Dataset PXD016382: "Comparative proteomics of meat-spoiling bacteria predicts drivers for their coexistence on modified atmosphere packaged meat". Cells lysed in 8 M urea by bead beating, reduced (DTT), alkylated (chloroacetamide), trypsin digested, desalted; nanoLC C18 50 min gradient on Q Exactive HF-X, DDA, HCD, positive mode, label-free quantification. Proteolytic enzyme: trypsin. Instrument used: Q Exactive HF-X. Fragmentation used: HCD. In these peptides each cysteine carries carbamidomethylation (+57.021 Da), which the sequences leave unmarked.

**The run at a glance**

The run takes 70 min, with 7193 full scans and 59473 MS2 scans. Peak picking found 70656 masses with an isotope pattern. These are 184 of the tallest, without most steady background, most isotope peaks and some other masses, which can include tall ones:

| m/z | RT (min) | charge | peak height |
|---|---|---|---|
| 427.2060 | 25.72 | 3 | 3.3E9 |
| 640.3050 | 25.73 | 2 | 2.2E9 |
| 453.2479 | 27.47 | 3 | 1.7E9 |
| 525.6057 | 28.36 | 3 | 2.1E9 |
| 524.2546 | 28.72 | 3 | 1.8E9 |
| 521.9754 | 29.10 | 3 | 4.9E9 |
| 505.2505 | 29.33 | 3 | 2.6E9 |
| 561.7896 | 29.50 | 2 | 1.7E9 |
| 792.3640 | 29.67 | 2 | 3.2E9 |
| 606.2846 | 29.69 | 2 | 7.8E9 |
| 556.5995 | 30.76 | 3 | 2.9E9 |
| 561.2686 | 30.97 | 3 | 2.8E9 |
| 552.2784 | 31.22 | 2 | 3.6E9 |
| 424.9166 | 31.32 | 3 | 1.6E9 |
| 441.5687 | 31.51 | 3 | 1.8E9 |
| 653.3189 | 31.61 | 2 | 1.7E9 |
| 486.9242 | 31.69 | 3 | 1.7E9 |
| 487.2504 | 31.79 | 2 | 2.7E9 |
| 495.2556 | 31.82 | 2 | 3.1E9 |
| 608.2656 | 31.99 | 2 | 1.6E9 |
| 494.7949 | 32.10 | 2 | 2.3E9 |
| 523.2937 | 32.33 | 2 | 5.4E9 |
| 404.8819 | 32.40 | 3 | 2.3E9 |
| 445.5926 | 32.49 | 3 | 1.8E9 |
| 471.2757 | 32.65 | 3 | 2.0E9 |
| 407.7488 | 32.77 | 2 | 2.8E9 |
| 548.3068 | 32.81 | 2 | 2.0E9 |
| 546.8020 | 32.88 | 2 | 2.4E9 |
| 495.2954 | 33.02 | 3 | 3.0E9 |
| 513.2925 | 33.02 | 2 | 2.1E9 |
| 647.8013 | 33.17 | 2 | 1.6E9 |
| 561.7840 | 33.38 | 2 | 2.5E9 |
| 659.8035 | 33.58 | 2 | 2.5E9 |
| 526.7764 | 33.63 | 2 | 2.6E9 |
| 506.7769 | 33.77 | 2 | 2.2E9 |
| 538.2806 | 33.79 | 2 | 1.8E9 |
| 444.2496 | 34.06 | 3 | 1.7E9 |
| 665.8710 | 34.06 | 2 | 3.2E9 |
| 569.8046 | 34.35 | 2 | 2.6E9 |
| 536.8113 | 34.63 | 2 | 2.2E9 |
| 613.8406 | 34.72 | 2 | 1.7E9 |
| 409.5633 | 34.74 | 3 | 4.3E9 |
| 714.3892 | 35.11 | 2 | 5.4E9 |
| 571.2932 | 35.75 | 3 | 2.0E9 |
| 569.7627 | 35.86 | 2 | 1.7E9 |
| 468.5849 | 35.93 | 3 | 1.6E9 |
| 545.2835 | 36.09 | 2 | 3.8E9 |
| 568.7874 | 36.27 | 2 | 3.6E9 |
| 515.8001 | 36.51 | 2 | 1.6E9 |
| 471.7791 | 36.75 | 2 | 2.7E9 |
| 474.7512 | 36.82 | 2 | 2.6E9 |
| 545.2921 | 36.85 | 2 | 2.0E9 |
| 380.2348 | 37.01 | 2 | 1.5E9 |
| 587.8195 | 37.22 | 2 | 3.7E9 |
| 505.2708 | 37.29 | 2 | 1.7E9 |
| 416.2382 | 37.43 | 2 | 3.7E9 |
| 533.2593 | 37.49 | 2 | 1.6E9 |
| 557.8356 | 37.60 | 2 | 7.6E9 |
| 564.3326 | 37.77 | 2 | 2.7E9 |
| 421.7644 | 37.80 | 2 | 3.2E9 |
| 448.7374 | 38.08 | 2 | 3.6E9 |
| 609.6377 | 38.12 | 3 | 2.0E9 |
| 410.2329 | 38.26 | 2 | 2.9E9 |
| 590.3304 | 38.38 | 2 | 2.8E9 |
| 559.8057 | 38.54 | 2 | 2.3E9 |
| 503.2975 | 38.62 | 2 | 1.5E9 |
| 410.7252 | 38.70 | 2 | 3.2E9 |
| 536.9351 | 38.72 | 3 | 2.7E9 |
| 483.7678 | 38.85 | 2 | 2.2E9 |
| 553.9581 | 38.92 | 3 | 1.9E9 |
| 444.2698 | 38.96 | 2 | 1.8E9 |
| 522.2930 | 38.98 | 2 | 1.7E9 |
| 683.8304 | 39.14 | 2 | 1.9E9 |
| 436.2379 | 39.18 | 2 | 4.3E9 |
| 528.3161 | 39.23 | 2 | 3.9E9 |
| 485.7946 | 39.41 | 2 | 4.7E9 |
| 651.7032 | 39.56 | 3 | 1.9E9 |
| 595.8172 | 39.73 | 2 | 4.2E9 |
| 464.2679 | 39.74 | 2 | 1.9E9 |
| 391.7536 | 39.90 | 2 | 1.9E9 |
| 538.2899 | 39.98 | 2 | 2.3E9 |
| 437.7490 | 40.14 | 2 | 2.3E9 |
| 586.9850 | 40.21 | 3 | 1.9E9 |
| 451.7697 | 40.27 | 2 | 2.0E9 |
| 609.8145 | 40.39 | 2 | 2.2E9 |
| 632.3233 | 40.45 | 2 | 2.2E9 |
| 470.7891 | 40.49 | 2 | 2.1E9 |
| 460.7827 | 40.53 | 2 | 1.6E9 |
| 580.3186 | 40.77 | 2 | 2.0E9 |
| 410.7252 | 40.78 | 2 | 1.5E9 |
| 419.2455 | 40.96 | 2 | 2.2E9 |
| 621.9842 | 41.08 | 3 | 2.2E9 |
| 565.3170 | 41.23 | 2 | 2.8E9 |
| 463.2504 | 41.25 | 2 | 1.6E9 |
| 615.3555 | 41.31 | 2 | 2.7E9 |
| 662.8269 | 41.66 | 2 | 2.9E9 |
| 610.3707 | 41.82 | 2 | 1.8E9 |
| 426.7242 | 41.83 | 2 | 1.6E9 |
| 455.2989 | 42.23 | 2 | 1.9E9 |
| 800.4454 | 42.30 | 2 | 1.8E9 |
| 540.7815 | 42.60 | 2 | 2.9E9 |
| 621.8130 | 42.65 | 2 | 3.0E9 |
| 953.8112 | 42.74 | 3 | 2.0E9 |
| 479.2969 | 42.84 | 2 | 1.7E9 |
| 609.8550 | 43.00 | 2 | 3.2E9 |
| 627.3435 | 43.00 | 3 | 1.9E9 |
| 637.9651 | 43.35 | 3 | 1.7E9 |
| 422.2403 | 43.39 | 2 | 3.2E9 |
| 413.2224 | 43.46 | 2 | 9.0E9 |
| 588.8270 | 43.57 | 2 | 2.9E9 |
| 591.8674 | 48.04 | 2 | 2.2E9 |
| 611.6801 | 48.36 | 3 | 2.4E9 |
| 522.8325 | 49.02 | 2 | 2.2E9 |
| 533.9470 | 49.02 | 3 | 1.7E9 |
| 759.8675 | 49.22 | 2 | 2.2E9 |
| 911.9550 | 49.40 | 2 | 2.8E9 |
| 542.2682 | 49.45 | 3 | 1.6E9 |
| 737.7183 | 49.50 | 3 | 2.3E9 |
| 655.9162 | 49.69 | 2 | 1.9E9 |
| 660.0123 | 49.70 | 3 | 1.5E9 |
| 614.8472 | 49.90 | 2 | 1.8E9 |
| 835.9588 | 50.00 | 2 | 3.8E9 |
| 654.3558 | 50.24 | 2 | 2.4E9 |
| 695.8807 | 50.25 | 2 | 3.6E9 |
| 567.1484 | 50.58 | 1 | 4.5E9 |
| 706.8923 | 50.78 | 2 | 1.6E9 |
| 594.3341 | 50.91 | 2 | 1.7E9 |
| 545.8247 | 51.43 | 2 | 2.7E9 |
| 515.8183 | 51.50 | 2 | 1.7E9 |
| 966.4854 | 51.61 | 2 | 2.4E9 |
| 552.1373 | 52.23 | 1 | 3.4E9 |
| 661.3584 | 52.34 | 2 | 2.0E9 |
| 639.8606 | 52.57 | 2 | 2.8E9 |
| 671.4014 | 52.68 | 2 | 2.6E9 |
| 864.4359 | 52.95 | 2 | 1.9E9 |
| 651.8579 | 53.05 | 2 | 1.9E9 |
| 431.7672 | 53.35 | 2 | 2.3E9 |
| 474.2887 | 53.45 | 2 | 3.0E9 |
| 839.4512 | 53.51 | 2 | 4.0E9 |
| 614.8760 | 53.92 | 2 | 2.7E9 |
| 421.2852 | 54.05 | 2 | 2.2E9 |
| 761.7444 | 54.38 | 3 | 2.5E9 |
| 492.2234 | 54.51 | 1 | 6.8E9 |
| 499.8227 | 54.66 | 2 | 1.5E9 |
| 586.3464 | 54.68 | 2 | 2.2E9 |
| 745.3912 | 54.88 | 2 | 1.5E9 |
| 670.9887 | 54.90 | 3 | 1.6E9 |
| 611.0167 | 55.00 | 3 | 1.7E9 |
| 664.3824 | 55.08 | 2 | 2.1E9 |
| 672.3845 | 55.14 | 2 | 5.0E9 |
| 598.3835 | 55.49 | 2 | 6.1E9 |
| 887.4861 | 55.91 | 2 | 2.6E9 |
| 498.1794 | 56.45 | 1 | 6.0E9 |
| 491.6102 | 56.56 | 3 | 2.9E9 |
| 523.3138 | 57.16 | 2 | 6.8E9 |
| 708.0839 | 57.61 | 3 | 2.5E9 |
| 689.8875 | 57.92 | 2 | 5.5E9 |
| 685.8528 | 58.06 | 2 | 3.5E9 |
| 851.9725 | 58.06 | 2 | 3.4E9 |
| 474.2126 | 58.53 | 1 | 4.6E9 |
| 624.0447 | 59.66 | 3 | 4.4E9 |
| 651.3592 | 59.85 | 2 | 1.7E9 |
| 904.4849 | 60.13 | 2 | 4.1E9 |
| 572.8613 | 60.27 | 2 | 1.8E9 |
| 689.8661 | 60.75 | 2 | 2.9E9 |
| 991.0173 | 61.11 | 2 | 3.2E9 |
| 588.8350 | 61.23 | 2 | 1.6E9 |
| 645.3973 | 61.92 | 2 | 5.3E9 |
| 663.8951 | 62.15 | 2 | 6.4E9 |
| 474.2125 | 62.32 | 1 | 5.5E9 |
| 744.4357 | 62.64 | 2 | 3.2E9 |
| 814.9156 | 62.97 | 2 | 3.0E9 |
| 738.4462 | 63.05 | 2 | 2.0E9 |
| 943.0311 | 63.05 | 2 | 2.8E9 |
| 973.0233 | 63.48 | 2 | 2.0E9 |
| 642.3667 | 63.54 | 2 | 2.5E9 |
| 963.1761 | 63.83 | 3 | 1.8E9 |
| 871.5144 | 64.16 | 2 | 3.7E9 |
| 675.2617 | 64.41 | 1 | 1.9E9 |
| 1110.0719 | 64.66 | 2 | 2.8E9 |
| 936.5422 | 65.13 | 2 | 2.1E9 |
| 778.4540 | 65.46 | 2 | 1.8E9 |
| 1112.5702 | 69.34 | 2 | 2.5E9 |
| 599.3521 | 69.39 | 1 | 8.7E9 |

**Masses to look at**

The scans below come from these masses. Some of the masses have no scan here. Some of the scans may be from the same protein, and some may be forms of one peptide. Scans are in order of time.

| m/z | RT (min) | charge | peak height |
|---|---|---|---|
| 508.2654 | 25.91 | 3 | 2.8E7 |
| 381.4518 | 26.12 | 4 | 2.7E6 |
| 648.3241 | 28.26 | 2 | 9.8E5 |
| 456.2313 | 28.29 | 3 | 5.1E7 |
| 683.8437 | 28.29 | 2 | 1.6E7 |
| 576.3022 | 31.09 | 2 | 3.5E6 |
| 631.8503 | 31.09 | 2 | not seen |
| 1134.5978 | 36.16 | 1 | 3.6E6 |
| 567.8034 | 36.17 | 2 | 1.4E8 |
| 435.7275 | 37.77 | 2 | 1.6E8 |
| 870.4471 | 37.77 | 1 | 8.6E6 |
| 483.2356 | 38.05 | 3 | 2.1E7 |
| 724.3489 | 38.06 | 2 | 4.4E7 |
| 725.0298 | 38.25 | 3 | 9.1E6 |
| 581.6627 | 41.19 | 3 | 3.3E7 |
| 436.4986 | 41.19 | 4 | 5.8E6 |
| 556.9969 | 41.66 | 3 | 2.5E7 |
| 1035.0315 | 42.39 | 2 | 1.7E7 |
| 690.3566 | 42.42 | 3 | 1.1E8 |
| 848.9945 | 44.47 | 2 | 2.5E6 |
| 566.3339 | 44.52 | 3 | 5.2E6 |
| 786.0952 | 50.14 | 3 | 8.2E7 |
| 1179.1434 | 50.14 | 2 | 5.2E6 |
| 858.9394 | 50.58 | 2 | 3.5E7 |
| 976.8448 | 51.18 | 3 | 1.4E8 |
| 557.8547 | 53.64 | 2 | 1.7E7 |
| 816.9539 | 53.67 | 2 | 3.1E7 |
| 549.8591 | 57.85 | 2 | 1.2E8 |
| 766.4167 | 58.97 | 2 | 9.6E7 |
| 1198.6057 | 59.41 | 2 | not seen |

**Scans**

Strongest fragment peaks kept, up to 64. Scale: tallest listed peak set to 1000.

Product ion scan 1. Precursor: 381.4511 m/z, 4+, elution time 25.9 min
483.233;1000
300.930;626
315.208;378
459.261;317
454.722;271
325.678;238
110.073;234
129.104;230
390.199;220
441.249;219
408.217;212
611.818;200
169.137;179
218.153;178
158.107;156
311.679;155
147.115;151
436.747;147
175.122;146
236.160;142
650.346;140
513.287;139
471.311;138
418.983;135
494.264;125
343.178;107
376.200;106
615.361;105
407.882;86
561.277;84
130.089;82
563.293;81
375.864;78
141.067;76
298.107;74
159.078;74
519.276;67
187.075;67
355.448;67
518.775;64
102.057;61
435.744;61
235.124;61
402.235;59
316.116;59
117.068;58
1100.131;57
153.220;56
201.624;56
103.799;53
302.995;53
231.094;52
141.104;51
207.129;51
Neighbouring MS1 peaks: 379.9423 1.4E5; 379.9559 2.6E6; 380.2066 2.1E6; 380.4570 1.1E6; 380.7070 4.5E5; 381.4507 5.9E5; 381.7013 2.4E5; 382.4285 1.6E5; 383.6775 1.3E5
Candidate: RADLGHEEGVGSPAK (99%)
Assignments:
mz,ion
102.057,immonium E
110.073,immonium H
129.104,y1-H2O
130.089,y1-NH3
147.115,y1
158.107,y3(2+)
159.078,AD-CO internal
187.075,AD internal
201.624,y4(2+)
218.153,y2
298.107,EEG-H2O internal
315.208,y3
316.116,EEG internal
325.678,b6(2+)
343.178,b3
390.199,b7(2+)
441.249,y5-H2O
454.722,b8(2+)
459.261,y5
483.233,b9(2+)
513.287,b5
561.277,b11(2+)
615.361,y7
650.346,b6

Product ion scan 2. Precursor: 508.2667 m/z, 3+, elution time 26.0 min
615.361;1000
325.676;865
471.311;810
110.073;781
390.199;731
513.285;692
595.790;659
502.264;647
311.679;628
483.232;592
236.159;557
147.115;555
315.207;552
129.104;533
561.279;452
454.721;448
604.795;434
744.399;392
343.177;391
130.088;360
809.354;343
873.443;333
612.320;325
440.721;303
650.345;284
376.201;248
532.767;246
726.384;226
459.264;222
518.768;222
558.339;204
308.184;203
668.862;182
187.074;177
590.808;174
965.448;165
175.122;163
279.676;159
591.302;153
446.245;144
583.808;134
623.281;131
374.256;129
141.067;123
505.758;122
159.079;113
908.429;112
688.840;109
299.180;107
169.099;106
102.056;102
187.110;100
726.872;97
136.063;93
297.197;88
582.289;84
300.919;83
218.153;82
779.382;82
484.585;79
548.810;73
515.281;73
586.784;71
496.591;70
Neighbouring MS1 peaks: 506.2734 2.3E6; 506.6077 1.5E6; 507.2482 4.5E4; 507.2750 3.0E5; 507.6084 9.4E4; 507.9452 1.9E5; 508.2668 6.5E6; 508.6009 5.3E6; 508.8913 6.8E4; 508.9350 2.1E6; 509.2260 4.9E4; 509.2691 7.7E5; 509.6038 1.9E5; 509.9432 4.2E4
Same neutral mass as scan 1, at another charge and at about the same time. Recurring here: that scan's b7(2+), b8(2+), b9(2+), b11(2+), y1, y2, y3 and y5.
Candidate: RADLGHEEGVGSPAK (99%)
Assignments:
mz,ion
102.056,immonium E
110.073,immonium H
129.104,y1-H2O
130.088,y1-NH3
147.115,y1
159.079,AD-CO internal
169.099,PA internal
187.074,AD internal
218.153,y2
297.197,y3-H2O
308.184,y7(2+)
315.207,y3
325.676,b6(2+)
343.177,b3
390.199,b7(2+)
454.721,b8(2+)
459.264,y5
483.232,b9(2+)
502.264,precursor-H2O(3+)
505.758,y10(2+)
513.285,b5
532.767,b10(2+)
561.279,b11(2+)
590.808,y12(2+)
595.790,b12-H2O(2+)
604.795,b12(2+)
650.345,b6
688.840,b14(2+)
726.384,y8-H2O
744.399,y8
873.443,y9
908.429,b8
965.448,b9

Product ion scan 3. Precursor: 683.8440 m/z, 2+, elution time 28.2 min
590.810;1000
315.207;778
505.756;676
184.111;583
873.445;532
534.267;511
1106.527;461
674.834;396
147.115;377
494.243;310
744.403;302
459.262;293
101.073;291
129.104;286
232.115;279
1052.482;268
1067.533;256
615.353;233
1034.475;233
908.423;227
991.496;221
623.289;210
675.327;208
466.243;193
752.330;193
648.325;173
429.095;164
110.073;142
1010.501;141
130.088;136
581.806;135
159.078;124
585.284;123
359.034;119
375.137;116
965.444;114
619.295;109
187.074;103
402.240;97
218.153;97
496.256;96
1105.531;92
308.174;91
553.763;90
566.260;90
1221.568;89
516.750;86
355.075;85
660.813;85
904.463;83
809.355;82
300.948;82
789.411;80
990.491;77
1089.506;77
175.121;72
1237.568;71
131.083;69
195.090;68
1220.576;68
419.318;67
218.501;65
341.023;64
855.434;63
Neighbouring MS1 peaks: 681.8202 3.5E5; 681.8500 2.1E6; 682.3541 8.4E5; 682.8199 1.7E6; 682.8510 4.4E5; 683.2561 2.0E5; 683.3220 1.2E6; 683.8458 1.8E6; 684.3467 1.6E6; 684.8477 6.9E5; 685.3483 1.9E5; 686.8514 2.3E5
Compared with scan 1, this peptide measures about 156.10 Da lighter. The peaks in common include scan 1's y1, y2, y3, y5 and y7. Shifted by that mass: that scan's b3 to 187.074 (b2 here), b6 to 494.243 (b5 here).
Candidate: ADLGHEEGVGSPAK (99%)
Assignments:
mz,ion
110.073,immonium H
129.104,y1-H2O
130.088,y1-NH3
147.115,y1
159.078,a2
187.074,b2
195.090,GH internal
218.153,y2
308.174,LGH internal
315.207,y3
402.240,y4
459.262,y5
494.243,b5
505.756,y10(2+)
534.267,y11(2+)
566.260,b12-H2O(2+)
581.806,y12-H2O(2+)
590.810,y12(2+)
615.353,y7
623.289,b6
648.325,y13(2+)
674.834,precursor-H2O(2+)
675.327,precursor-NH3(2+)
744.403,y8
752.330,b7
809.355,b8
855.434,y9-H2O
873.445,y9
908.423,b9
965.444,b10
1010.501,y10
1034.475,b11-H2O
1052.482,b11
1067.533,y11
1220.576,b13

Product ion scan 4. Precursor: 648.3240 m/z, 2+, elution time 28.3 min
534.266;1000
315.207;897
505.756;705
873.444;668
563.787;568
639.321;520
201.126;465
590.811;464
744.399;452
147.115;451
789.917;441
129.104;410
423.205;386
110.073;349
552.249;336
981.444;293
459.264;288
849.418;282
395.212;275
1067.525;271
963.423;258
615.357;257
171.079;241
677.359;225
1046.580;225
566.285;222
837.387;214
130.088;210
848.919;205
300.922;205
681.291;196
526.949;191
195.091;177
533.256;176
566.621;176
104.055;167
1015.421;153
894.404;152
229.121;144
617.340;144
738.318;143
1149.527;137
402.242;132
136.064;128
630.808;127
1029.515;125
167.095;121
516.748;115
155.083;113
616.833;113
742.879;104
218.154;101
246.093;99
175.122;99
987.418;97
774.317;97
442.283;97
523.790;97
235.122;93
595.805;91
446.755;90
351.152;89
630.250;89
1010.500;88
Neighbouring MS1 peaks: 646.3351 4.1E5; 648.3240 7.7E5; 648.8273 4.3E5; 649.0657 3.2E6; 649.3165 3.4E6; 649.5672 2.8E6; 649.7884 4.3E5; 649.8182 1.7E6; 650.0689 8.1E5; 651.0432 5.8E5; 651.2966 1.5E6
Compared with scan 3, the neutral mass is about 71.04 Da lighter. The two peak together, so the shorter may have broken off the longer in the ion source. Recurring here: scan 3's y7, y8, y9, y10, y10(2+), y11, y11(2+) and y12(2+). Moved by the same mass: scan 3's b5 to 423.205 (b4 here), b6 to 552.249 (b5 here), b7 to 681.291 (b6 here), b8 to 738.318 (b7 here), b9 to 837.387 (b8 here).
Candidate: DLGHEEGVGSPAK (99%)
Assignments:
mz,ion
110.073,immonium H
129.104,y1-H2O
130.088,y1-NH3
147.115,y1
167.095,GH-CO internal
195.091,GH internal
201.126,a2
218.154,y2
229.121,b2
315.207,y3
395.212,a4
402.242,y4
423.205,b4
459.264,y5
505.756,y10(2+)
534.266,y11(2+)
552.249,b5
590.811,y12(2+)
615.357,y7
639.321,precursor-H2O(2+)
681.291,b6
738.318,b7
744.399,y8
837.387,b8
873.444,y9
894.404,b9
963.423,b10-H2O
981.444,b10
1010.500,y10
1067.525,y11
1149.527,b12

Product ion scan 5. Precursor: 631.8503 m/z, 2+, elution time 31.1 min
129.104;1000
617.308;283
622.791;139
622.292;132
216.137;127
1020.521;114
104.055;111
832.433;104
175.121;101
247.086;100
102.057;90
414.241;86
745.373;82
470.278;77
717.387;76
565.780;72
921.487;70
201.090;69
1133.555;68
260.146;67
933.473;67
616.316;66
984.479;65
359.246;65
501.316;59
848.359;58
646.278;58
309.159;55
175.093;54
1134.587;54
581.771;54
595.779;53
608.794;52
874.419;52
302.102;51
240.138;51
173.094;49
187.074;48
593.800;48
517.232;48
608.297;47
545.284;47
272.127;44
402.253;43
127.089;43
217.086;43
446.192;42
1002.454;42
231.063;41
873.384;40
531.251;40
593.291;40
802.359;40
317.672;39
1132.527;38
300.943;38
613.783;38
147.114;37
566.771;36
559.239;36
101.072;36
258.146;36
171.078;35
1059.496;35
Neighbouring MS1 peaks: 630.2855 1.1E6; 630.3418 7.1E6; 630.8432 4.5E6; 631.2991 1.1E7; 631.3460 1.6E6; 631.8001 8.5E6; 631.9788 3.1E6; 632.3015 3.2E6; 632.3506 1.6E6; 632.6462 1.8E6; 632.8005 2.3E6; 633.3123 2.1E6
Candidate: KNVTIETGAMAK (90%)
Assignments:
mz,ion
104.055,immonium M
147.114,y1
921.487,y9
1020.521,y10
1134.587,y11

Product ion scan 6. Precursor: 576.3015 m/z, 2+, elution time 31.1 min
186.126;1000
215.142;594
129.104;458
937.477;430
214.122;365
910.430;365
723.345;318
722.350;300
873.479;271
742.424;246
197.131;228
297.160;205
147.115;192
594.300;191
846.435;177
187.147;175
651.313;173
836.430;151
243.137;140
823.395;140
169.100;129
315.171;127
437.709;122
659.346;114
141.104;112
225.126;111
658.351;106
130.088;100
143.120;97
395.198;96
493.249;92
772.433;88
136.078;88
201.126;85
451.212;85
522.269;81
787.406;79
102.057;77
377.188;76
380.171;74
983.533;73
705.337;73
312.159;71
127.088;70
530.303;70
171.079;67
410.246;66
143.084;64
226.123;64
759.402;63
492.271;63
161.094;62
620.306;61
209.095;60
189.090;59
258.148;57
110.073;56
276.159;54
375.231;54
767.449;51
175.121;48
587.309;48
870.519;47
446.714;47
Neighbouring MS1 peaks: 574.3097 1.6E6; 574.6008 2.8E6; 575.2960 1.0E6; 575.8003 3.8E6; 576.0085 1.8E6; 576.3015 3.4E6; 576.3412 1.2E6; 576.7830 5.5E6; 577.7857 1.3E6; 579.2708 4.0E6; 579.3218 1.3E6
Candidate: NVTIETGAM(ox)AK at M+1 (99%)
Assignments:
mz,ion
102.057,immonium E
129.104,y1-H2O
130.088,y1-NH3
147.115,y1
186.126,a2
201.126,y2-NH3
214.122,b2
297.160,b3-H2O
315.171,b3
410.246,b4-H2O
493.249,y5
530.303,y6-CH4SO
594.300,y6
658.351,b6
659.346,y7-CH4SO
705.337,y7-H2O
723.345,y7
772.433,y8-CH4SO
836.430,y8
873.479,y9-CH4SO
937.477,y9

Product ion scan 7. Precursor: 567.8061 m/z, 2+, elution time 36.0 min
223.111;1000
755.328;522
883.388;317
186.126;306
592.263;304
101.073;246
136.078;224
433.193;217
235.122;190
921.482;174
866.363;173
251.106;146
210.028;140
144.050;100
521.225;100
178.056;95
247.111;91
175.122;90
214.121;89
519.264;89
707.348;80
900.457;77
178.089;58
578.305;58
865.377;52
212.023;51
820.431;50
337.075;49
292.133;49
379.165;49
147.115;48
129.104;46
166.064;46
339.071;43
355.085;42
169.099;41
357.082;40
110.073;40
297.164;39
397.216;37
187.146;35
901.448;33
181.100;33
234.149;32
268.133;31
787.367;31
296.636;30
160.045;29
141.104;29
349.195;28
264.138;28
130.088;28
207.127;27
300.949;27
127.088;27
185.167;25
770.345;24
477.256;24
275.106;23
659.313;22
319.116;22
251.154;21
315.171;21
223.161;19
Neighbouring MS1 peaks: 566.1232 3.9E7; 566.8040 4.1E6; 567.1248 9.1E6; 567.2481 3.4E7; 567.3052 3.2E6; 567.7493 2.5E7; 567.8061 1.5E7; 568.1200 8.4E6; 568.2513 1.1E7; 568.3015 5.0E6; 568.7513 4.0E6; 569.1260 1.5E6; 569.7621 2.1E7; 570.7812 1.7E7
Candidate: NVTIETGAMAK (90%)
Assignments:
mz,ion
129.104,y1-H2O
130.088,y1-NH3
147.115,y1
186.126,a2
214.121,b2
297.164,b3-H2O
315.171,b3
349.195,y3
477.256,y5
578.305,y6
707.348,y7
820.431,y8
921.482,y9
Likely interfering peptide: PHIQFDYSK/2 at m/z 567.79, with y2 234.149, b2 235.122, y3 397.216, y5 659.313, y6 787.367, y7 900.457

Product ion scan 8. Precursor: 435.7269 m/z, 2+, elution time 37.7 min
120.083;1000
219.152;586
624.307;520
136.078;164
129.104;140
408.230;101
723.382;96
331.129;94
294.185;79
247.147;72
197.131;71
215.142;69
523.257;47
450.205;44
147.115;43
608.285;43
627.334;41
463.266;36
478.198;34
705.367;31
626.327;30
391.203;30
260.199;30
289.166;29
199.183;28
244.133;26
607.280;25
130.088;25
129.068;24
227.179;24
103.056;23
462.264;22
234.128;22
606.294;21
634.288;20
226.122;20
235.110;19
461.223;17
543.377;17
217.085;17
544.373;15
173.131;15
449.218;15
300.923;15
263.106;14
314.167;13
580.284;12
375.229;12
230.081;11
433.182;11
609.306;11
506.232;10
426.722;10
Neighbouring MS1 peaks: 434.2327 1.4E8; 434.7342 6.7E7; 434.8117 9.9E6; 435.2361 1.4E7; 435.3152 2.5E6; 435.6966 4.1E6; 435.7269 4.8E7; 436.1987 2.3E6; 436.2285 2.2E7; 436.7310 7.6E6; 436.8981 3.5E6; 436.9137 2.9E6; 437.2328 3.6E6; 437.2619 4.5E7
Candidate: FVTDNFK (99%)
Assignments:
mz,ion
120.083,immonium F
129.104,y1-H2O
130.088,y1-NH3
147.115,y1
217.085,TD internal
219.152,a2
230.081,DN internal
247.147,b2
294.185,y2
331.129,TDN internal
391.203,y3-NH3
408.230,y3
426.722,precursor-H2O(2+)
478.198,TDNF internal
506.232,y4-NH3
523.257,y4
606.294,y5-H2O
607.280,y5-NH3
624.307,y5
705.367,y6-H2O
723.382,y6

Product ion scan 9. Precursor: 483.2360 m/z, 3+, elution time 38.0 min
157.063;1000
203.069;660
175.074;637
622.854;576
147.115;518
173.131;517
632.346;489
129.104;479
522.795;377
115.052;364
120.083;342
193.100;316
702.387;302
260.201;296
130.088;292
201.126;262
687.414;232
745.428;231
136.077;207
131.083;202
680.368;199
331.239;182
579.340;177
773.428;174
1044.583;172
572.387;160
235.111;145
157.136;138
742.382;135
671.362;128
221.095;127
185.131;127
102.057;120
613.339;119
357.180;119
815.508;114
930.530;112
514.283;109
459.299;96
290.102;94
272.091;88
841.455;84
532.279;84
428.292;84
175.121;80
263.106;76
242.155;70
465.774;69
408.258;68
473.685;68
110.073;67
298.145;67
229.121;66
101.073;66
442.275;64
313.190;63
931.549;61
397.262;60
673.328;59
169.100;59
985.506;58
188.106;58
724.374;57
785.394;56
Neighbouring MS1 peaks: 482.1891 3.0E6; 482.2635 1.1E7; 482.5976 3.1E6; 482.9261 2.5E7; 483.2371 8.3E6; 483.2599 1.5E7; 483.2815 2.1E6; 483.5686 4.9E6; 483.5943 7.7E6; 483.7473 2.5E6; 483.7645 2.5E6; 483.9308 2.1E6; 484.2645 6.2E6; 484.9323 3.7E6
Candidate: NTDFEVETDHLK (99%)
Assignments:
mz,ion
102.057,immonium E
110.073,immonium H
120.083,immonium F
129.104,y1-H2O
130.088,y1-NH3
147.115,y1
188.106,a2
260.201,y2
397.262,y3
613.339,y5
724.374,y6-H2O
742.382,y6
841.455,y7

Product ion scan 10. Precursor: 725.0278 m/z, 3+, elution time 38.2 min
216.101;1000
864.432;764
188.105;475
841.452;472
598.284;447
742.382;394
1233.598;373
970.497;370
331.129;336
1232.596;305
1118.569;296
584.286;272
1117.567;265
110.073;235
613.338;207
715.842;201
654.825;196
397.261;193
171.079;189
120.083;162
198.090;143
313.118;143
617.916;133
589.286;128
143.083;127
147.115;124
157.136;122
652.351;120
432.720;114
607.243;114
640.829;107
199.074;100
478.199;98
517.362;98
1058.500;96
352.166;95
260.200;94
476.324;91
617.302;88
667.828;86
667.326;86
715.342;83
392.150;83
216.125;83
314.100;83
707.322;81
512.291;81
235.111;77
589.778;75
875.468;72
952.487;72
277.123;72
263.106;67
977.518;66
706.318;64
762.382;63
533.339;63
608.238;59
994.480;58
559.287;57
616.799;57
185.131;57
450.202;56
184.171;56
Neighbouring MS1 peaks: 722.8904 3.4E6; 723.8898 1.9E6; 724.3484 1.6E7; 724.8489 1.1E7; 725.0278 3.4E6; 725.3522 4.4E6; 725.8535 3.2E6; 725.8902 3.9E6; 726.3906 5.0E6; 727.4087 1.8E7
Compared with scan 9, this peptide measures about 725.38 Da heavier. Recurring here: scan 9's y1, y2, y3, y5, y6 and y7.
Candidate: EGVGSPAKNTDFEVETDHLK (99%)
Assignments:
mz,ion
110.073,immonium H
120.083,immonium F
147.115,y1
260.200,y2
313.118,NTD-H2O internal
331.129,NTD internal
392.150,DFE internal
397.261,y3
478.199,NTDF internal
512.291,y4
559.287,y9(2+)
613.338,y5
616.799,y10(2+)
667.326,y11(2+)
667.828,y11(2+) M+1
715.342,y12-H2O(2+)
742.382,y6
841.452,y7
952.487,y8-H2O
970.497,y8
1117.567,y9
1118.569,y9 M+1
1232.596,y10
1233.598,y10 M+1

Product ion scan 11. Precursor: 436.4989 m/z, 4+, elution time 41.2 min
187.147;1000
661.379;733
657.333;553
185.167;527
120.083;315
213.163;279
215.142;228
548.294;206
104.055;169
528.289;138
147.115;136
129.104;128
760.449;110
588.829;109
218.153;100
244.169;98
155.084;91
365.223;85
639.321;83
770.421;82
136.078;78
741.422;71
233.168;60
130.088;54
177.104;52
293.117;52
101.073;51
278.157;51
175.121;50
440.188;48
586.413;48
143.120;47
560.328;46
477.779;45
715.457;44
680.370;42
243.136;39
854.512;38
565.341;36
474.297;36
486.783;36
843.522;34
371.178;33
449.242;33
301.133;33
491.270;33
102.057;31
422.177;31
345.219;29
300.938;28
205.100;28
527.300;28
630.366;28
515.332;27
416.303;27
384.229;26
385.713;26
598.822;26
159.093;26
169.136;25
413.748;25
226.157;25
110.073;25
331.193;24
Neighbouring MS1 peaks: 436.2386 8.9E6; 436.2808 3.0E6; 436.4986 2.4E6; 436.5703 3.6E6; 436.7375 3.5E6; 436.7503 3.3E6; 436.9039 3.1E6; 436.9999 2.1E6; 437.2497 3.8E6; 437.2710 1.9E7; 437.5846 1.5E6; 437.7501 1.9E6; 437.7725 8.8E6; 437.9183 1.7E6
Candidate: EAFLYHKPIEGLTPK (85%) / something unlisted (15%)
Assignments:
mz,ion
102.057,a1
110.073,immonium H
120.083,immonium F
129.104,y1-H2O
130.088,y1-NH3
136.078,immonium Y
147.115,y1
226.157,y2-H2O
244.169,y2
345.219,y3
515.332,y5
854.512,y8
Likely interfering peptide: TLEYFAK/2 at m/z 436.24, with b2 215.142, y2 218.153, y3 365.223, y4 528.289, y5 657.333, y6 770.421

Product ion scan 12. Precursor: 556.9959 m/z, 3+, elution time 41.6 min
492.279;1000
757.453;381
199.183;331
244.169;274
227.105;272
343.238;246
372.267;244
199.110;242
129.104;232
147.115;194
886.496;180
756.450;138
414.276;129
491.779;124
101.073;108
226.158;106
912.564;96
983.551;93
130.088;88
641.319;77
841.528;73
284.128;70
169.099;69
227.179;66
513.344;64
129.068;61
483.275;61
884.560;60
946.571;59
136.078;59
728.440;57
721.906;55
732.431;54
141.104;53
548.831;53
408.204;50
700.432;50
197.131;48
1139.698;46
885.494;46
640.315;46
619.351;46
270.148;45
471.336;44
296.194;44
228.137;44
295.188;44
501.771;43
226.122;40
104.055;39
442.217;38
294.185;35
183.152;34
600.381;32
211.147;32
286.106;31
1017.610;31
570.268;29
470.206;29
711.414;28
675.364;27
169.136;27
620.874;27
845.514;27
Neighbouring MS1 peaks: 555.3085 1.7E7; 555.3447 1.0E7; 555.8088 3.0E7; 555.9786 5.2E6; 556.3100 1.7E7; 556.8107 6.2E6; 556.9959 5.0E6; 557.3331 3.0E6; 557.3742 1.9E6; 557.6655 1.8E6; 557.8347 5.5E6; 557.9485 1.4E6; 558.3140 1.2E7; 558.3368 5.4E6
Candidate: IIDSTGGLALQEVPKK (98%)
Assignments:
mz,ion
101.073,immonium Q
129.104,y1-H2O
130.088,y1-NH3
147.115,y1
199.183,a2
227.179,b2
228.137,GGL internal
372.267,y3
471.336,y4
600.381,y5
620.874,y12(2+)
711.414,y6-NH3
721.906,y14(2+)
728.440,y6
841.528,y7
912.564,y8
1139.698,y11
Likely interfering peptide: GAPEGWVAPVK/2 at m/z 555.81, with b2 129.068, b3 226.122, y3 343.238, y4 414.276, y5 513.344, y7 756.450, y8 885.494

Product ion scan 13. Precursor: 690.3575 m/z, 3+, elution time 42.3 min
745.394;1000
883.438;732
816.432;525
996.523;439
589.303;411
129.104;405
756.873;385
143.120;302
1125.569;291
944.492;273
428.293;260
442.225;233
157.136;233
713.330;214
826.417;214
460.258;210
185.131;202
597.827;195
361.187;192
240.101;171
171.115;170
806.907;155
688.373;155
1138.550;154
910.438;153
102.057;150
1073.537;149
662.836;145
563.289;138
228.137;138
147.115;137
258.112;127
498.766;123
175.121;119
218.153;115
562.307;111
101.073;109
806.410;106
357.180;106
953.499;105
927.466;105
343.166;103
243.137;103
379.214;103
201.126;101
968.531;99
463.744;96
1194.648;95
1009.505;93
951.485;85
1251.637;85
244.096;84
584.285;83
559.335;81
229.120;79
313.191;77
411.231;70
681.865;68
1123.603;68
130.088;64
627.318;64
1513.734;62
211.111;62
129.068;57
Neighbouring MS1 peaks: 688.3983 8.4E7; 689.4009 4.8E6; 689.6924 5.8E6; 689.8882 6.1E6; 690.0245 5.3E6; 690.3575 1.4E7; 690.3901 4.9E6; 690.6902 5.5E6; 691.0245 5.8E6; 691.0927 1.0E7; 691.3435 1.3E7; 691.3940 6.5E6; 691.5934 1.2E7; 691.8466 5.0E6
Candidate: RPNTDELGLEQAGVEVGER (99%)
Assignments:
mz,ion
101.073,immonium Q
102.057,immonium E
129.068,AG internal
143.120,LG-CO internal
171.115,LG internal
175.121,y1
201.126,VE-CO internal
211.111,VE-H2O internal
228.137,AGV internal
229.120,VE internal
240.101,EQ-H2O internal
243.137,EL internal
258.112,EQ internal
357.180,AGVE internal
361.187,y3
442.225,b8(2+)
460.258,y4
463.744,y9-H2O(2+)
498.766,b9(2+)
563.289,b10(2+)
584.285,b5
589.303,y5
627.318,b11(2+)
662.836,b12(2+)
688.373,y6
713.330,b6
745.394,y7
816.432,y8
826.417,b7
883.438,b8
927.466,y9-NH3
944.492,y9
968.531,a9
996.523,b9
1073.537,y10
1125.569,b10

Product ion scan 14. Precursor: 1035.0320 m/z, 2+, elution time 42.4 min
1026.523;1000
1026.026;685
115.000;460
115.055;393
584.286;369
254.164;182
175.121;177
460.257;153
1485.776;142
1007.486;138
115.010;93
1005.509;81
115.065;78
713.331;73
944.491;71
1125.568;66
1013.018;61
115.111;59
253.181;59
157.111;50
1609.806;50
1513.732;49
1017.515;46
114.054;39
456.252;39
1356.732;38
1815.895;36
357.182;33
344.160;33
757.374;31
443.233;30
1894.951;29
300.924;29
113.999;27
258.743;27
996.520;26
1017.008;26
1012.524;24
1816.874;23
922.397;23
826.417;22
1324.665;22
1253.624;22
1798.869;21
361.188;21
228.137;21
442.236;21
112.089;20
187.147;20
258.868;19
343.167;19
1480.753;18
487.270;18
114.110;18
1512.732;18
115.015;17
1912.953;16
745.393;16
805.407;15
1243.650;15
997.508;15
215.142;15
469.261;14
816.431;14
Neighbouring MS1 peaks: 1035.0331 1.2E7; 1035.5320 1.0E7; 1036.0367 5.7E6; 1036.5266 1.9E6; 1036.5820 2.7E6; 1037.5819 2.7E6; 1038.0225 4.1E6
Same neutral mass as scan 13, at another charge and at about the same time. Recurring here: scan 13's b9, b10, y1, y3, y4, y7, y8 and y9.
Candidate: RPNTDELGLEQAGVEVGER (99%)
Assignments:
mz,ion
112.089,immonium R-NH3
157.111,y1-H2O
175.121,y1
228.137,AGV internal
254.164,b2
344.160,y3-NH3
357.182,AGVE internal
361.188,y3
442.236,LEQA internal
443.233,y4-NH3
460.257,y4
469.261,b4
584.286,b5
713.331,b6
745.393,y7
805.407,b15(2+)
816.431,y8
826.417,b7
944.491,y9
996.520,b9
1026.026,precursor-H2O(2+)
1026.523,precursor-NH3(2+)
1125.568,b10
1243.650,y12
1253.624,b11
1324.665,b12
1356.732,y13
1480.753,b14
1485.776,y14
1609.806,b15
1798.869,y17-NH3
1815.895,y17
1894.951,b18
1912.953,y18

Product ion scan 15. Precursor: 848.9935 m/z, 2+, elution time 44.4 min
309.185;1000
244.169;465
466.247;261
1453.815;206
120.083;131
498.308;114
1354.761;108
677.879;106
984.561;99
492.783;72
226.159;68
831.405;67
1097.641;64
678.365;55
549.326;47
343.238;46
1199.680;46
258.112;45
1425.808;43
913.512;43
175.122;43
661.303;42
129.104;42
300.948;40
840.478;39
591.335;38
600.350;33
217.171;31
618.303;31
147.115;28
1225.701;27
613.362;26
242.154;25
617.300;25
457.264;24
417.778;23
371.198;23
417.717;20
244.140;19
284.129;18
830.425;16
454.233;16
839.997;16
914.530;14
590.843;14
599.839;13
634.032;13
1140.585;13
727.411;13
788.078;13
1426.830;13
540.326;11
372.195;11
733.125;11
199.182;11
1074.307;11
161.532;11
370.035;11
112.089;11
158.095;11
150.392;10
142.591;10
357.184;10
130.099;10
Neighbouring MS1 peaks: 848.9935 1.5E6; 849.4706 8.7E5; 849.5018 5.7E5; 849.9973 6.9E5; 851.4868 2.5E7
Candidate: RIIDSTGGLALQEVPK (99%)
Assignments:
mz,ion
112.089,immonium R-NH3
129.104,y1-H2O
147.115,y1
226.159,y2-H2O
242.154,GLA internal
244.169,y2
343.238,y3
357.184,QEV internal
371.198,LQE internal
454.233,QEVP internal
457.264,b9(2+)
492.783,b10(2+)
498.308,b4
540.326,b11-H2O(2+)
549.326,b11(2+)
591.335,y12-H2O(2+)
600.350,y5
613.362,b12(2+)
677.879,b13(2+)
727.411,b14(2+)
839.997,precursor-H2O(2+)
840.478,precursor-NH3(2+)
913.512,b9
984.561,b10
1097.641,b11
1199.680,y12
1225.701,b12
1354.761,b13
1453.815,b14

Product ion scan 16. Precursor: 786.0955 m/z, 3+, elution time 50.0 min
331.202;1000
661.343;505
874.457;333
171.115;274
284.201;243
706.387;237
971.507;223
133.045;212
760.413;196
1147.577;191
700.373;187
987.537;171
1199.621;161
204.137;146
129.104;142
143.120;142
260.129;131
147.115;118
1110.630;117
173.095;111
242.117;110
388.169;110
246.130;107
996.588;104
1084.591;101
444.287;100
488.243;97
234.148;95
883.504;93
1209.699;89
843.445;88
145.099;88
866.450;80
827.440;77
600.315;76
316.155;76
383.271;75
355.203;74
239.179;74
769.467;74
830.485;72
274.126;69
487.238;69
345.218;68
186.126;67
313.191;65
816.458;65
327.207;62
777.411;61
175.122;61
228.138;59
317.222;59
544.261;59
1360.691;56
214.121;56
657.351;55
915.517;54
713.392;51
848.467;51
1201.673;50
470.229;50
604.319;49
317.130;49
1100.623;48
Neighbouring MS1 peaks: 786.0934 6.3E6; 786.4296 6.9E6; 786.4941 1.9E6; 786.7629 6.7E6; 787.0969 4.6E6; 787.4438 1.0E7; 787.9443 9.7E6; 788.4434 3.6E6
Candidate: VAIVEKENIGGVCLNVGCIPSK (99%)
Assignments:
mz,ion
129.104,y1-H2O
133.045,immonium C(cam)
143.120,a2
147.115,y1
171.115,b2
186.126,NV-CO internal
214.121,NV internal
228.138,NI internal
234.148,y2
246.130,CL-CO internal
274.126,CL internal
284.201,b3
313.191,y3-H2O
317.130,GVC internal
327.207,LNV internal
331.202,y3
383.271,b4
388.169,CLN internal
444.287,y4
487.238,VCLN internal
604.319,y5
661.343,y6
760.413,y7
848.467,b16(2+)
874.457,y8
883.504,b8
987.537,y9
996.588,b9
1110.630,b11
1147.577,y10
1209.699,b12
1360.691,y13

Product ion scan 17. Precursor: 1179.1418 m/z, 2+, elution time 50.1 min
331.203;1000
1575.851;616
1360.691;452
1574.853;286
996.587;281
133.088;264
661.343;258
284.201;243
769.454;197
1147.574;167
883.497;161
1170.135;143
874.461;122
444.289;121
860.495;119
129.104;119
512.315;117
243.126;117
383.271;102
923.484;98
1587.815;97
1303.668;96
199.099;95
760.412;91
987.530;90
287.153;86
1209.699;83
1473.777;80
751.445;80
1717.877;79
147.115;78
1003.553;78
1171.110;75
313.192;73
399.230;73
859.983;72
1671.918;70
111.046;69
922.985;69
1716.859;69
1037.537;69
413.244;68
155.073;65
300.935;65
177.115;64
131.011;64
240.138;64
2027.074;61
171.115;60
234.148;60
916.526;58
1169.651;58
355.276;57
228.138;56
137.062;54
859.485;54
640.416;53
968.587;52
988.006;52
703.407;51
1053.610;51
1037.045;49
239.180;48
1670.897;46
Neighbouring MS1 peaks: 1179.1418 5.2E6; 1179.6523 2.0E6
Candidate: VAIVEKENIGGVCLNVGCIPSK at M+1 (99%)
Assignments:
mz,ion
129.104,y1-H2O
147.115,y1
171.115,b2
228.138,NI internal
234.148,y2
284.201,b3
313.192,y3-H2O
331.203,y3
355.276,a4
383.271,b4
413.244,AIVE internal
444.289,y4
512.315,b5
640.416,b6
661.343,y6
751.445,b7-H2O
760.412,y7
769.454,b7
874.461,y8
883.497,b8
922.985,y17(2+)
923.484,y17(2+) M+1
968.587,a9
996.587,b9
1037.045,y19(2+)
1037.537,y19(2+) M+1
1053.610,b10
1147.574,y10
1170.135,precursor-NH3(2+)
1209.699,b12
1303.668,y12
1360.691,y13
1473.777,y14
1587.815,y15
1716.859,y16
1717.877,y16 M+1

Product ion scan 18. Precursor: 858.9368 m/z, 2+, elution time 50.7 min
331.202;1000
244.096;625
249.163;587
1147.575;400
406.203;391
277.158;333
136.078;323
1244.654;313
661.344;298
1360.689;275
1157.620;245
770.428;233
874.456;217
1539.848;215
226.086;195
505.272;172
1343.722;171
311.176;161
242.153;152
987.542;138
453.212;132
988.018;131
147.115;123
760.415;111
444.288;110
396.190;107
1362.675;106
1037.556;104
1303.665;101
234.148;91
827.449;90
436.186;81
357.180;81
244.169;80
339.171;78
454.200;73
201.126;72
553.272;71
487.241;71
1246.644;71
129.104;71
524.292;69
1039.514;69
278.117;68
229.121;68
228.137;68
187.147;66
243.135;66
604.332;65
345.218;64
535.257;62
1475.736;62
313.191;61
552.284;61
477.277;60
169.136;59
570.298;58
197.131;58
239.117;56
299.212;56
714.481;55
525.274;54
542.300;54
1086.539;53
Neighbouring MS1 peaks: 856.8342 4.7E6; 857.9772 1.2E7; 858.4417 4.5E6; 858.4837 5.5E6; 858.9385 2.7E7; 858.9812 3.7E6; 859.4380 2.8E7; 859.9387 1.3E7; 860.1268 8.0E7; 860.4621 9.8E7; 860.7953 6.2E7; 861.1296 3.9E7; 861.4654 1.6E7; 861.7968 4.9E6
Compared with scan 16, this peptide measures about 639.41 Da lighter. Recurring here: that scan's y3, y4, y6, y7, y8, y9, y10 and y13. Moved by the same mass: that scan's b8 to 244.096 (b2 here), b9 to 357.180 (b3 here), b12 to 570.298 (b6 here).
Candidate: ENIGGVCLNVGCIPSK (99%)
Assignments:
mz,ion
129.104,y1-H2O
147.115,y1
226.086,b2-H2O
228.137,NI internal
234.148,y2
244.096,b2
313.191,y3-H2O
331.202,y3
339.171,b3-H2O
357.180,b3
396.190,b4-H2O
444.288,y4
453.212,b5-H2O
454.200,b5-NH3
487.241,VCLN internal
542.300,a6
552.284,b6-H2O
553.272,b6-NH3
570.298,b6
661.344,y6
760.415,y7
874.456,y8
987.542,y9
1147.575,y10
1246.644,y11
1303.665,y12
1360.689,y13

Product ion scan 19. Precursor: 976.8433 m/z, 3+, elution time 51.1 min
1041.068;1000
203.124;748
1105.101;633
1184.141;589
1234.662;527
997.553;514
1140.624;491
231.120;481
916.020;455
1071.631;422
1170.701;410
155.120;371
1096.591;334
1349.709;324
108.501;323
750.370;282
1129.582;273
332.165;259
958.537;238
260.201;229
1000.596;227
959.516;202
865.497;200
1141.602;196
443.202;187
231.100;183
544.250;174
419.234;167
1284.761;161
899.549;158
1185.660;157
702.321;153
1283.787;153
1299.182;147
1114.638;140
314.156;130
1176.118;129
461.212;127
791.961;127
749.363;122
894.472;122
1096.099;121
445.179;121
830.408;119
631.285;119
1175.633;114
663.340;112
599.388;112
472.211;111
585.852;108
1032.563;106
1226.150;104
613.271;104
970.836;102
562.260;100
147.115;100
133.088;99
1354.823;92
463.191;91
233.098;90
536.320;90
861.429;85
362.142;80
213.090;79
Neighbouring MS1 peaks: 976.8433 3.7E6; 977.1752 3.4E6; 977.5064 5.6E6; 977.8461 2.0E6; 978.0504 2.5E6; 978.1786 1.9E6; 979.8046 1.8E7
Candidate: VMTETSAQSYTFNNAIVATGSRPIEIK (99%)
Assignments:
mz,ion
147.115,y1
203.124,a2
213.090,TE-H2O internal
231.100,TE internal
231.120,b2
233.098,MT internal
260.201,y2
314.156,b3-H2O
332.165,b3
362.142,MTE internal
443.202,b4-H2O
461.212,b4
463.191,MTET internal
536.320,y10(2+)
544.250,b5-H2O
562.260,b5
585.852,y11(2+)
599.388,y5
631.285,b6-H2O
702.321,b7-H2O
791.961,y15(2+)
865.497,y16(2+)
899.549,y8
916.020,y17(2+)
970.836,precursor-H2O(3+)
997.553,y18(2+)
1000.596,y9
1032.563,y19-NH3(2+)
1041.068,y19(2+)
1071.631,y10
1096.099,y20-H2O(2+)
1096.591,y20-NH3(2+)
1105.101,y20(2+)
1140.624,y21(2+)
1170.701,y11
1175.633,y22-NH3(2+)
1184.141,y22(2+)
1226.150,y23-NH3(2+)
1234.662,y23(2+)
1283.787,y12
1299.182,y24(2+)
1349.709,y25(2+)
1354.823,y13

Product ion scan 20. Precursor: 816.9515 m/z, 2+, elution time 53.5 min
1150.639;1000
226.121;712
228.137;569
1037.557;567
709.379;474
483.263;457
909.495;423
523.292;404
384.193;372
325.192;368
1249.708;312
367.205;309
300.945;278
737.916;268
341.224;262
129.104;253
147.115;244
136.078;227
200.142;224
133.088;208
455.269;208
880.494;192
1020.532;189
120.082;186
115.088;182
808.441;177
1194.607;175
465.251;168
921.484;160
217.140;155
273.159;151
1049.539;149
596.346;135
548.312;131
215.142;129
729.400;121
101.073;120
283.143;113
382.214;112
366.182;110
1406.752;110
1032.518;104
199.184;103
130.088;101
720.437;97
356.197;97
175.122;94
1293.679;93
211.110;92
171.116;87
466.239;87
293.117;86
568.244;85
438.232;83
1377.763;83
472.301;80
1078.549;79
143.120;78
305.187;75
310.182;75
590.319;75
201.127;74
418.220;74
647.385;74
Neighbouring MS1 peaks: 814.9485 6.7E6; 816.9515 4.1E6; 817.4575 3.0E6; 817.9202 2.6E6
Candidate: TGPQVIQTVWGVGYK (99%)
Assignments:
mz,ion
101.073,immonium Q
129.104,y1-H2O
130.088,y1-NH3
136.078,immonium Y
147.115,y1
201.127,TV internal
226.121,PQ internal
228.137,a3
283.143,GPQ internal
310.182,y2
325.192,PQV internal
341.224,QVI internal
356.197,a4
366.182,b4-H2O
367.205,y3
382.214,GPQV internal
384.193,b4
455.269,a5
465.251,b5-H2O
466.239,b5-NH3
483.263,b5
523.292,y5
596.346,b6
709.379,y6
729.400,y13-NH3(2+)
737.916,y13(2+)
808.441,y7
909.495,y8
1020.532,y9-NH3
1037.557,y9
1150.639,y10
1249.708,y11
1377.763,y12

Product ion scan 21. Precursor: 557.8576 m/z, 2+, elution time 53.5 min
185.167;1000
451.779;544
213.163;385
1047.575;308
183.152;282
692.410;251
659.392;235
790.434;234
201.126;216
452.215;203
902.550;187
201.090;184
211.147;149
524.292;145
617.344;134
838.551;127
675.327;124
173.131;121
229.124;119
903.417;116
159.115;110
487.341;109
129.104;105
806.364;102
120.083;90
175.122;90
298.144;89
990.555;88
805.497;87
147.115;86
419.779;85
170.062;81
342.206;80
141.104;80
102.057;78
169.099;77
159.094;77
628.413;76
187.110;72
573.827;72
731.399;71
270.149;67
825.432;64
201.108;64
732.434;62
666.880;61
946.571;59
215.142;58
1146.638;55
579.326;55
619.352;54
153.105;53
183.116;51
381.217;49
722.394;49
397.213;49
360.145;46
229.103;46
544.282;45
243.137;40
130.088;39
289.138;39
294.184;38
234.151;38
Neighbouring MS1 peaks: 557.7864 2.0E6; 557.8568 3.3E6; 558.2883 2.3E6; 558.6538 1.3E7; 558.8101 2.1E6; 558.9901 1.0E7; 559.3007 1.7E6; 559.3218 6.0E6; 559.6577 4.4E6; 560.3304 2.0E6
Candidate: IVPIIM(ox)LTAK (99%)
Assignments:
mz,ion
129.104,y1-H2O
130.088,y1-NH3
147.115,y1
185.167,a2
201.126,y2-NH3
213.163,b2
419.779,y8-CH4SO(2+)
451.779,y8(2+)
579.326,y5
628.413,y6-CH4SO
692.410,y6
805.497,y7
838.551,y8-CH4SO
902.550,y8
Likely interfering peptide: IVEVSVGSLMGDAIKR/3 at m/z 558.65, with y1 175.122, b3 342.206, y4 487.341, y6 659.392, y7 790.434, y9 990.555, y10 1047.575, y11 1146.638

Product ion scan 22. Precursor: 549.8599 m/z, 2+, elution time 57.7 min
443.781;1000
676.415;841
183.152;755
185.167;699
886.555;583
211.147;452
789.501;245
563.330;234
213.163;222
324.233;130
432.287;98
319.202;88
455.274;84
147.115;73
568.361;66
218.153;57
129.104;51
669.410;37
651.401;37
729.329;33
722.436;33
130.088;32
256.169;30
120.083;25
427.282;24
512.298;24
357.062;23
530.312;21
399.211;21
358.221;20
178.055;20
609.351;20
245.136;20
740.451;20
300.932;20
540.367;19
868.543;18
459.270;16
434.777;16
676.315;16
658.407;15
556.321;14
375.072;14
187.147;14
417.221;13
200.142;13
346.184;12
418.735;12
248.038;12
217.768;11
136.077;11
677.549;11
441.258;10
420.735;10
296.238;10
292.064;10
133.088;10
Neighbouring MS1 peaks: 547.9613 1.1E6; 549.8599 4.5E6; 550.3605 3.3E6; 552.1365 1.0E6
Against scan 21, this peptide measures about 16.00 Da lighter. The peaks in common include that scan's b2 and y1. Moved by the same mass, divided by the ion's charge: scan 21's y5 to 563.330, y6 to 676.415, y7 to 789.501, y8 to 886.555, y8(2+) to 443.781.
Candidate: IVPIIMLTAK (99%)
Assignments:
mz,ion
129.104,y1-H2O
130.088,y1-NH3
147.115,y1
183.152,PI-CO internal
185.167,a2
200.142,y2-H2O
211.147,PI internal
213.163,b2
218.153,y2
245.136,IM internal
319.202,y3
324.233,PII internal
346.184,MLT internal
358.221,IIM internal
417.221,MLTA internal
432.287,y4
434.777,y8-H2O(2+)
443.781,y8(2+)
455.274,PIIM internal
459.270,IMLT internal
563.330,y5
568.361,PIIML internal
658.407,y6-H2O
669.410,PIIMLT internal
676.415,y6
789.501,y7
868.543,y8-H2O
886.555,y8

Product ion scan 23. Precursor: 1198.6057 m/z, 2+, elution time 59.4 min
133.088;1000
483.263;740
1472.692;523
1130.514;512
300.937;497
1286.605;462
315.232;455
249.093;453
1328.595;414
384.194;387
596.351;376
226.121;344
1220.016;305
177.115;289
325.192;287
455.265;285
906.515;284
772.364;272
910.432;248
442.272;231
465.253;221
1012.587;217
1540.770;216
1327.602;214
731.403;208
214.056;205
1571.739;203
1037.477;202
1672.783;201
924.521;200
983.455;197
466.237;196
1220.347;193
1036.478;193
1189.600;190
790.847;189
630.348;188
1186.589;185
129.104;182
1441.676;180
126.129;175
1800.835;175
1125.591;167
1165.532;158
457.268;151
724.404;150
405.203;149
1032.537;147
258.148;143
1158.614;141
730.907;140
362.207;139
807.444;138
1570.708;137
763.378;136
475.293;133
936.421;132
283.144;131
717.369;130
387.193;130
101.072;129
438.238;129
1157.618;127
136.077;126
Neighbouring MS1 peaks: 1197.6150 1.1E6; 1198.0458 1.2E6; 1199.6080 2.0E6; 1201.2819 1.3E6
Against scan 20, the neutral mass is about 763.31 Da heavier. Recurring here: scan 20's b4, b5 and b6. Shifted by that mass: that scan's y1 to 910.432 (y8 here), y3 to 1130.514 (y10 here), y5 to 1286.605 (y12 here), y6 to 1472.692 (y13 here), y7 to 1571.739 (y14 here).
Candidate: TGPQVIQTVWGVGYKFDDTGVE (90%)
Assignments:
mz,ion
101.072,immonium Q
136.077,immonium Y
258.148,TGV internal
283.144,GPQ internal
325.192,PQV internal
384.194,b4
387.193,y4-H2O
405.203,y4
442.272,VIQT internal
455.265,a5
465.253,b5-H2O
466.237,b5-NH3
483.263,b5
596.351,b6
724.404,b7
807.444,b8-H2O
906.515,b9-H2O
910.432,y8
924.521,b9
1130.514,y10
1189.600,precursor-H2O(2+)
1286.605,y12
1472.692,y13
1571.739,y14
1672.783,y15
1800.835,y16

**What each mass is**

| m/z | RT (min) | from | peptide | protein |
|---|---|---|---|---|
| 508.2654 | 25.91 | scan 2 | RADLGHEEGVGSPAK | DNA-binding response regulator (A0A2R7ZYJ2) |
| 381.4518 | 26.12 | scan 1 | RADLGHEEGVGSPAK | DNA-binding response regulator (A0A2R7ZYJ2) |
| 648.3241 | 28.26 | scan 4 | DLGHEEGVGSPAK | DNA-binding response regulator (A0A2R7ZYJ2) |
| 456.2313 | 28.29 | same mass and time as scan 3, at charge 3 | ADLGHEEGVGSPAK | DNA-binding response regulator (A0A2R7ZYJ2) |
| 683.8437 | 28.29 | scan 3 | ADLGHEEGVGSPAK | DNA-binding response regulator (A0A2R7ZYJ2) |
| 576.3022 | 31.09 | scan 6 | NVTIETGAM(ox)AK at M+1 | lpdA |
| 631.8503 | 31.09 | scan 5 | KNVTIETGAMAK | lpdA |
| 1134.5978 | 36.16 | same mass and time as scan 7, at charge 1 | NVTIETGAMAK | lpdA |
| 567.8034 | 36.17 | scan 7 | NVTIETGAMAK | lpdA |
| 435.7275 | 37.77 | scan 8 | FVTDNFK | lpdA |
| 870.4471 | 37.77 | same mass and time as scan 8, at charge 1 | FVTDNFK | lpdA |
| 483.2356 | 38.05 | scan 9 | NTDFEVETDHLK | DNA-binding response regulator (A0A2R7ZYJ2) |
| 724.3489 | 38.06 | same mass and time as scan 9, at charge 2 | NTDFEVETDHLK | DNA-binding response regulator (A0A2R7ZYJ2) |
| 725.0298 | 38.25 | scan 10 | EGVGSPAKNTDFEVETDHLK | DNA-binding response regulator (A0A2R7ZYJ2) |
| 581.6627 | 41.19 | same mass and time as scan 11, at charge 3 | EAFLYHKPIEGLTPK | DNA-binding response regulator (A0A2R7ZYJ2) |
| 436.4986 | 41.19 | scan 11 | EAFLYHKPIEGLTPK | DNA-binding response regulator (A0A2R7ZYJ2) |
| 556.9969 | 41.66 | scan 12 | IIDSTGGLALQEVPKK | lpdA |
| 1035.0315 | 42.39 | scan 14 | RPNTDELGLEQAGVEVGER | lpdA |
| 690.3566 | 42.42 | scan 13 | RPNTDELGLEQAGVEVGER | lpdA |
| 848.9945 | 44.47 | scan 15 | RIIDSTGGLALQEVPK | lpdA |
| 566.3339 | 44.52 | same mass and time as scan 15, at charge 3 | RIIDSTGGLALQEVPK | lpdA |
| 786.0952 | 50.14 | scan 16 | VAIVEKENIGGVCLNVGCIPSK | lpdA |
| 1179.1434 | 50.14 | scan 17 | VAIVEKENIGGVCLNVGCIPSK at M+1 | lpdA |
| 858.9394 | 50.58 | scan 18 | ENIGGVCLNVGCIPSK | lpdA |
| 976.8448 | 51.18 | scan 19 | VMTETSAQSYTFNNAIVATGSRPIEIK | lpdA |
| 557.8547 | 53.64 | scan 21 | IVPIIM(ox)LTAK | DNA-binding response regulator (A0A2R7ZYJ2) |
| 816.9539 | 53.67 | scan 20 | TGPQVIQTVWGVGYK | DNA-binding response regulator (A0A2R7ZYJ2) |
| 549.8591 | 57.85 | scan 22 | IVPIIMLTAK | DNA-binding response regulator (A0A2R7ZYJ2) |
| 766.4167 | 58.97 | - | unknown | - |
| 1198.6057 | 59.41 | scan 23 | TGPQVIQTVWGVGYKFDDTGVE | DNA-binding response regulator (A0A2R7ZYJ2) |

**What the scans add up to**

- Scans 1, 2, 3, 4, 9, 10, 11, 20, 21, 22 and 23: 9 peptides of DNA-binding response regulator (CKN69_01400, A0A2R7ZYJ2). These scans cover residues 74-83, 120-146, 153-167 and 218-239 of its 239 residues.
- Scans 5, 6, 7, 8, 12, 13, 14, 15, 16, 17, 18 and 19: 9 peptides of Dihydrolipoyl dehydrogenase (lpdA, A0A7Z8G4T7). These scans cover residues 35-56, 130-156, 163-179, 223-229, 231-242 and 276-294 of its 468 residues.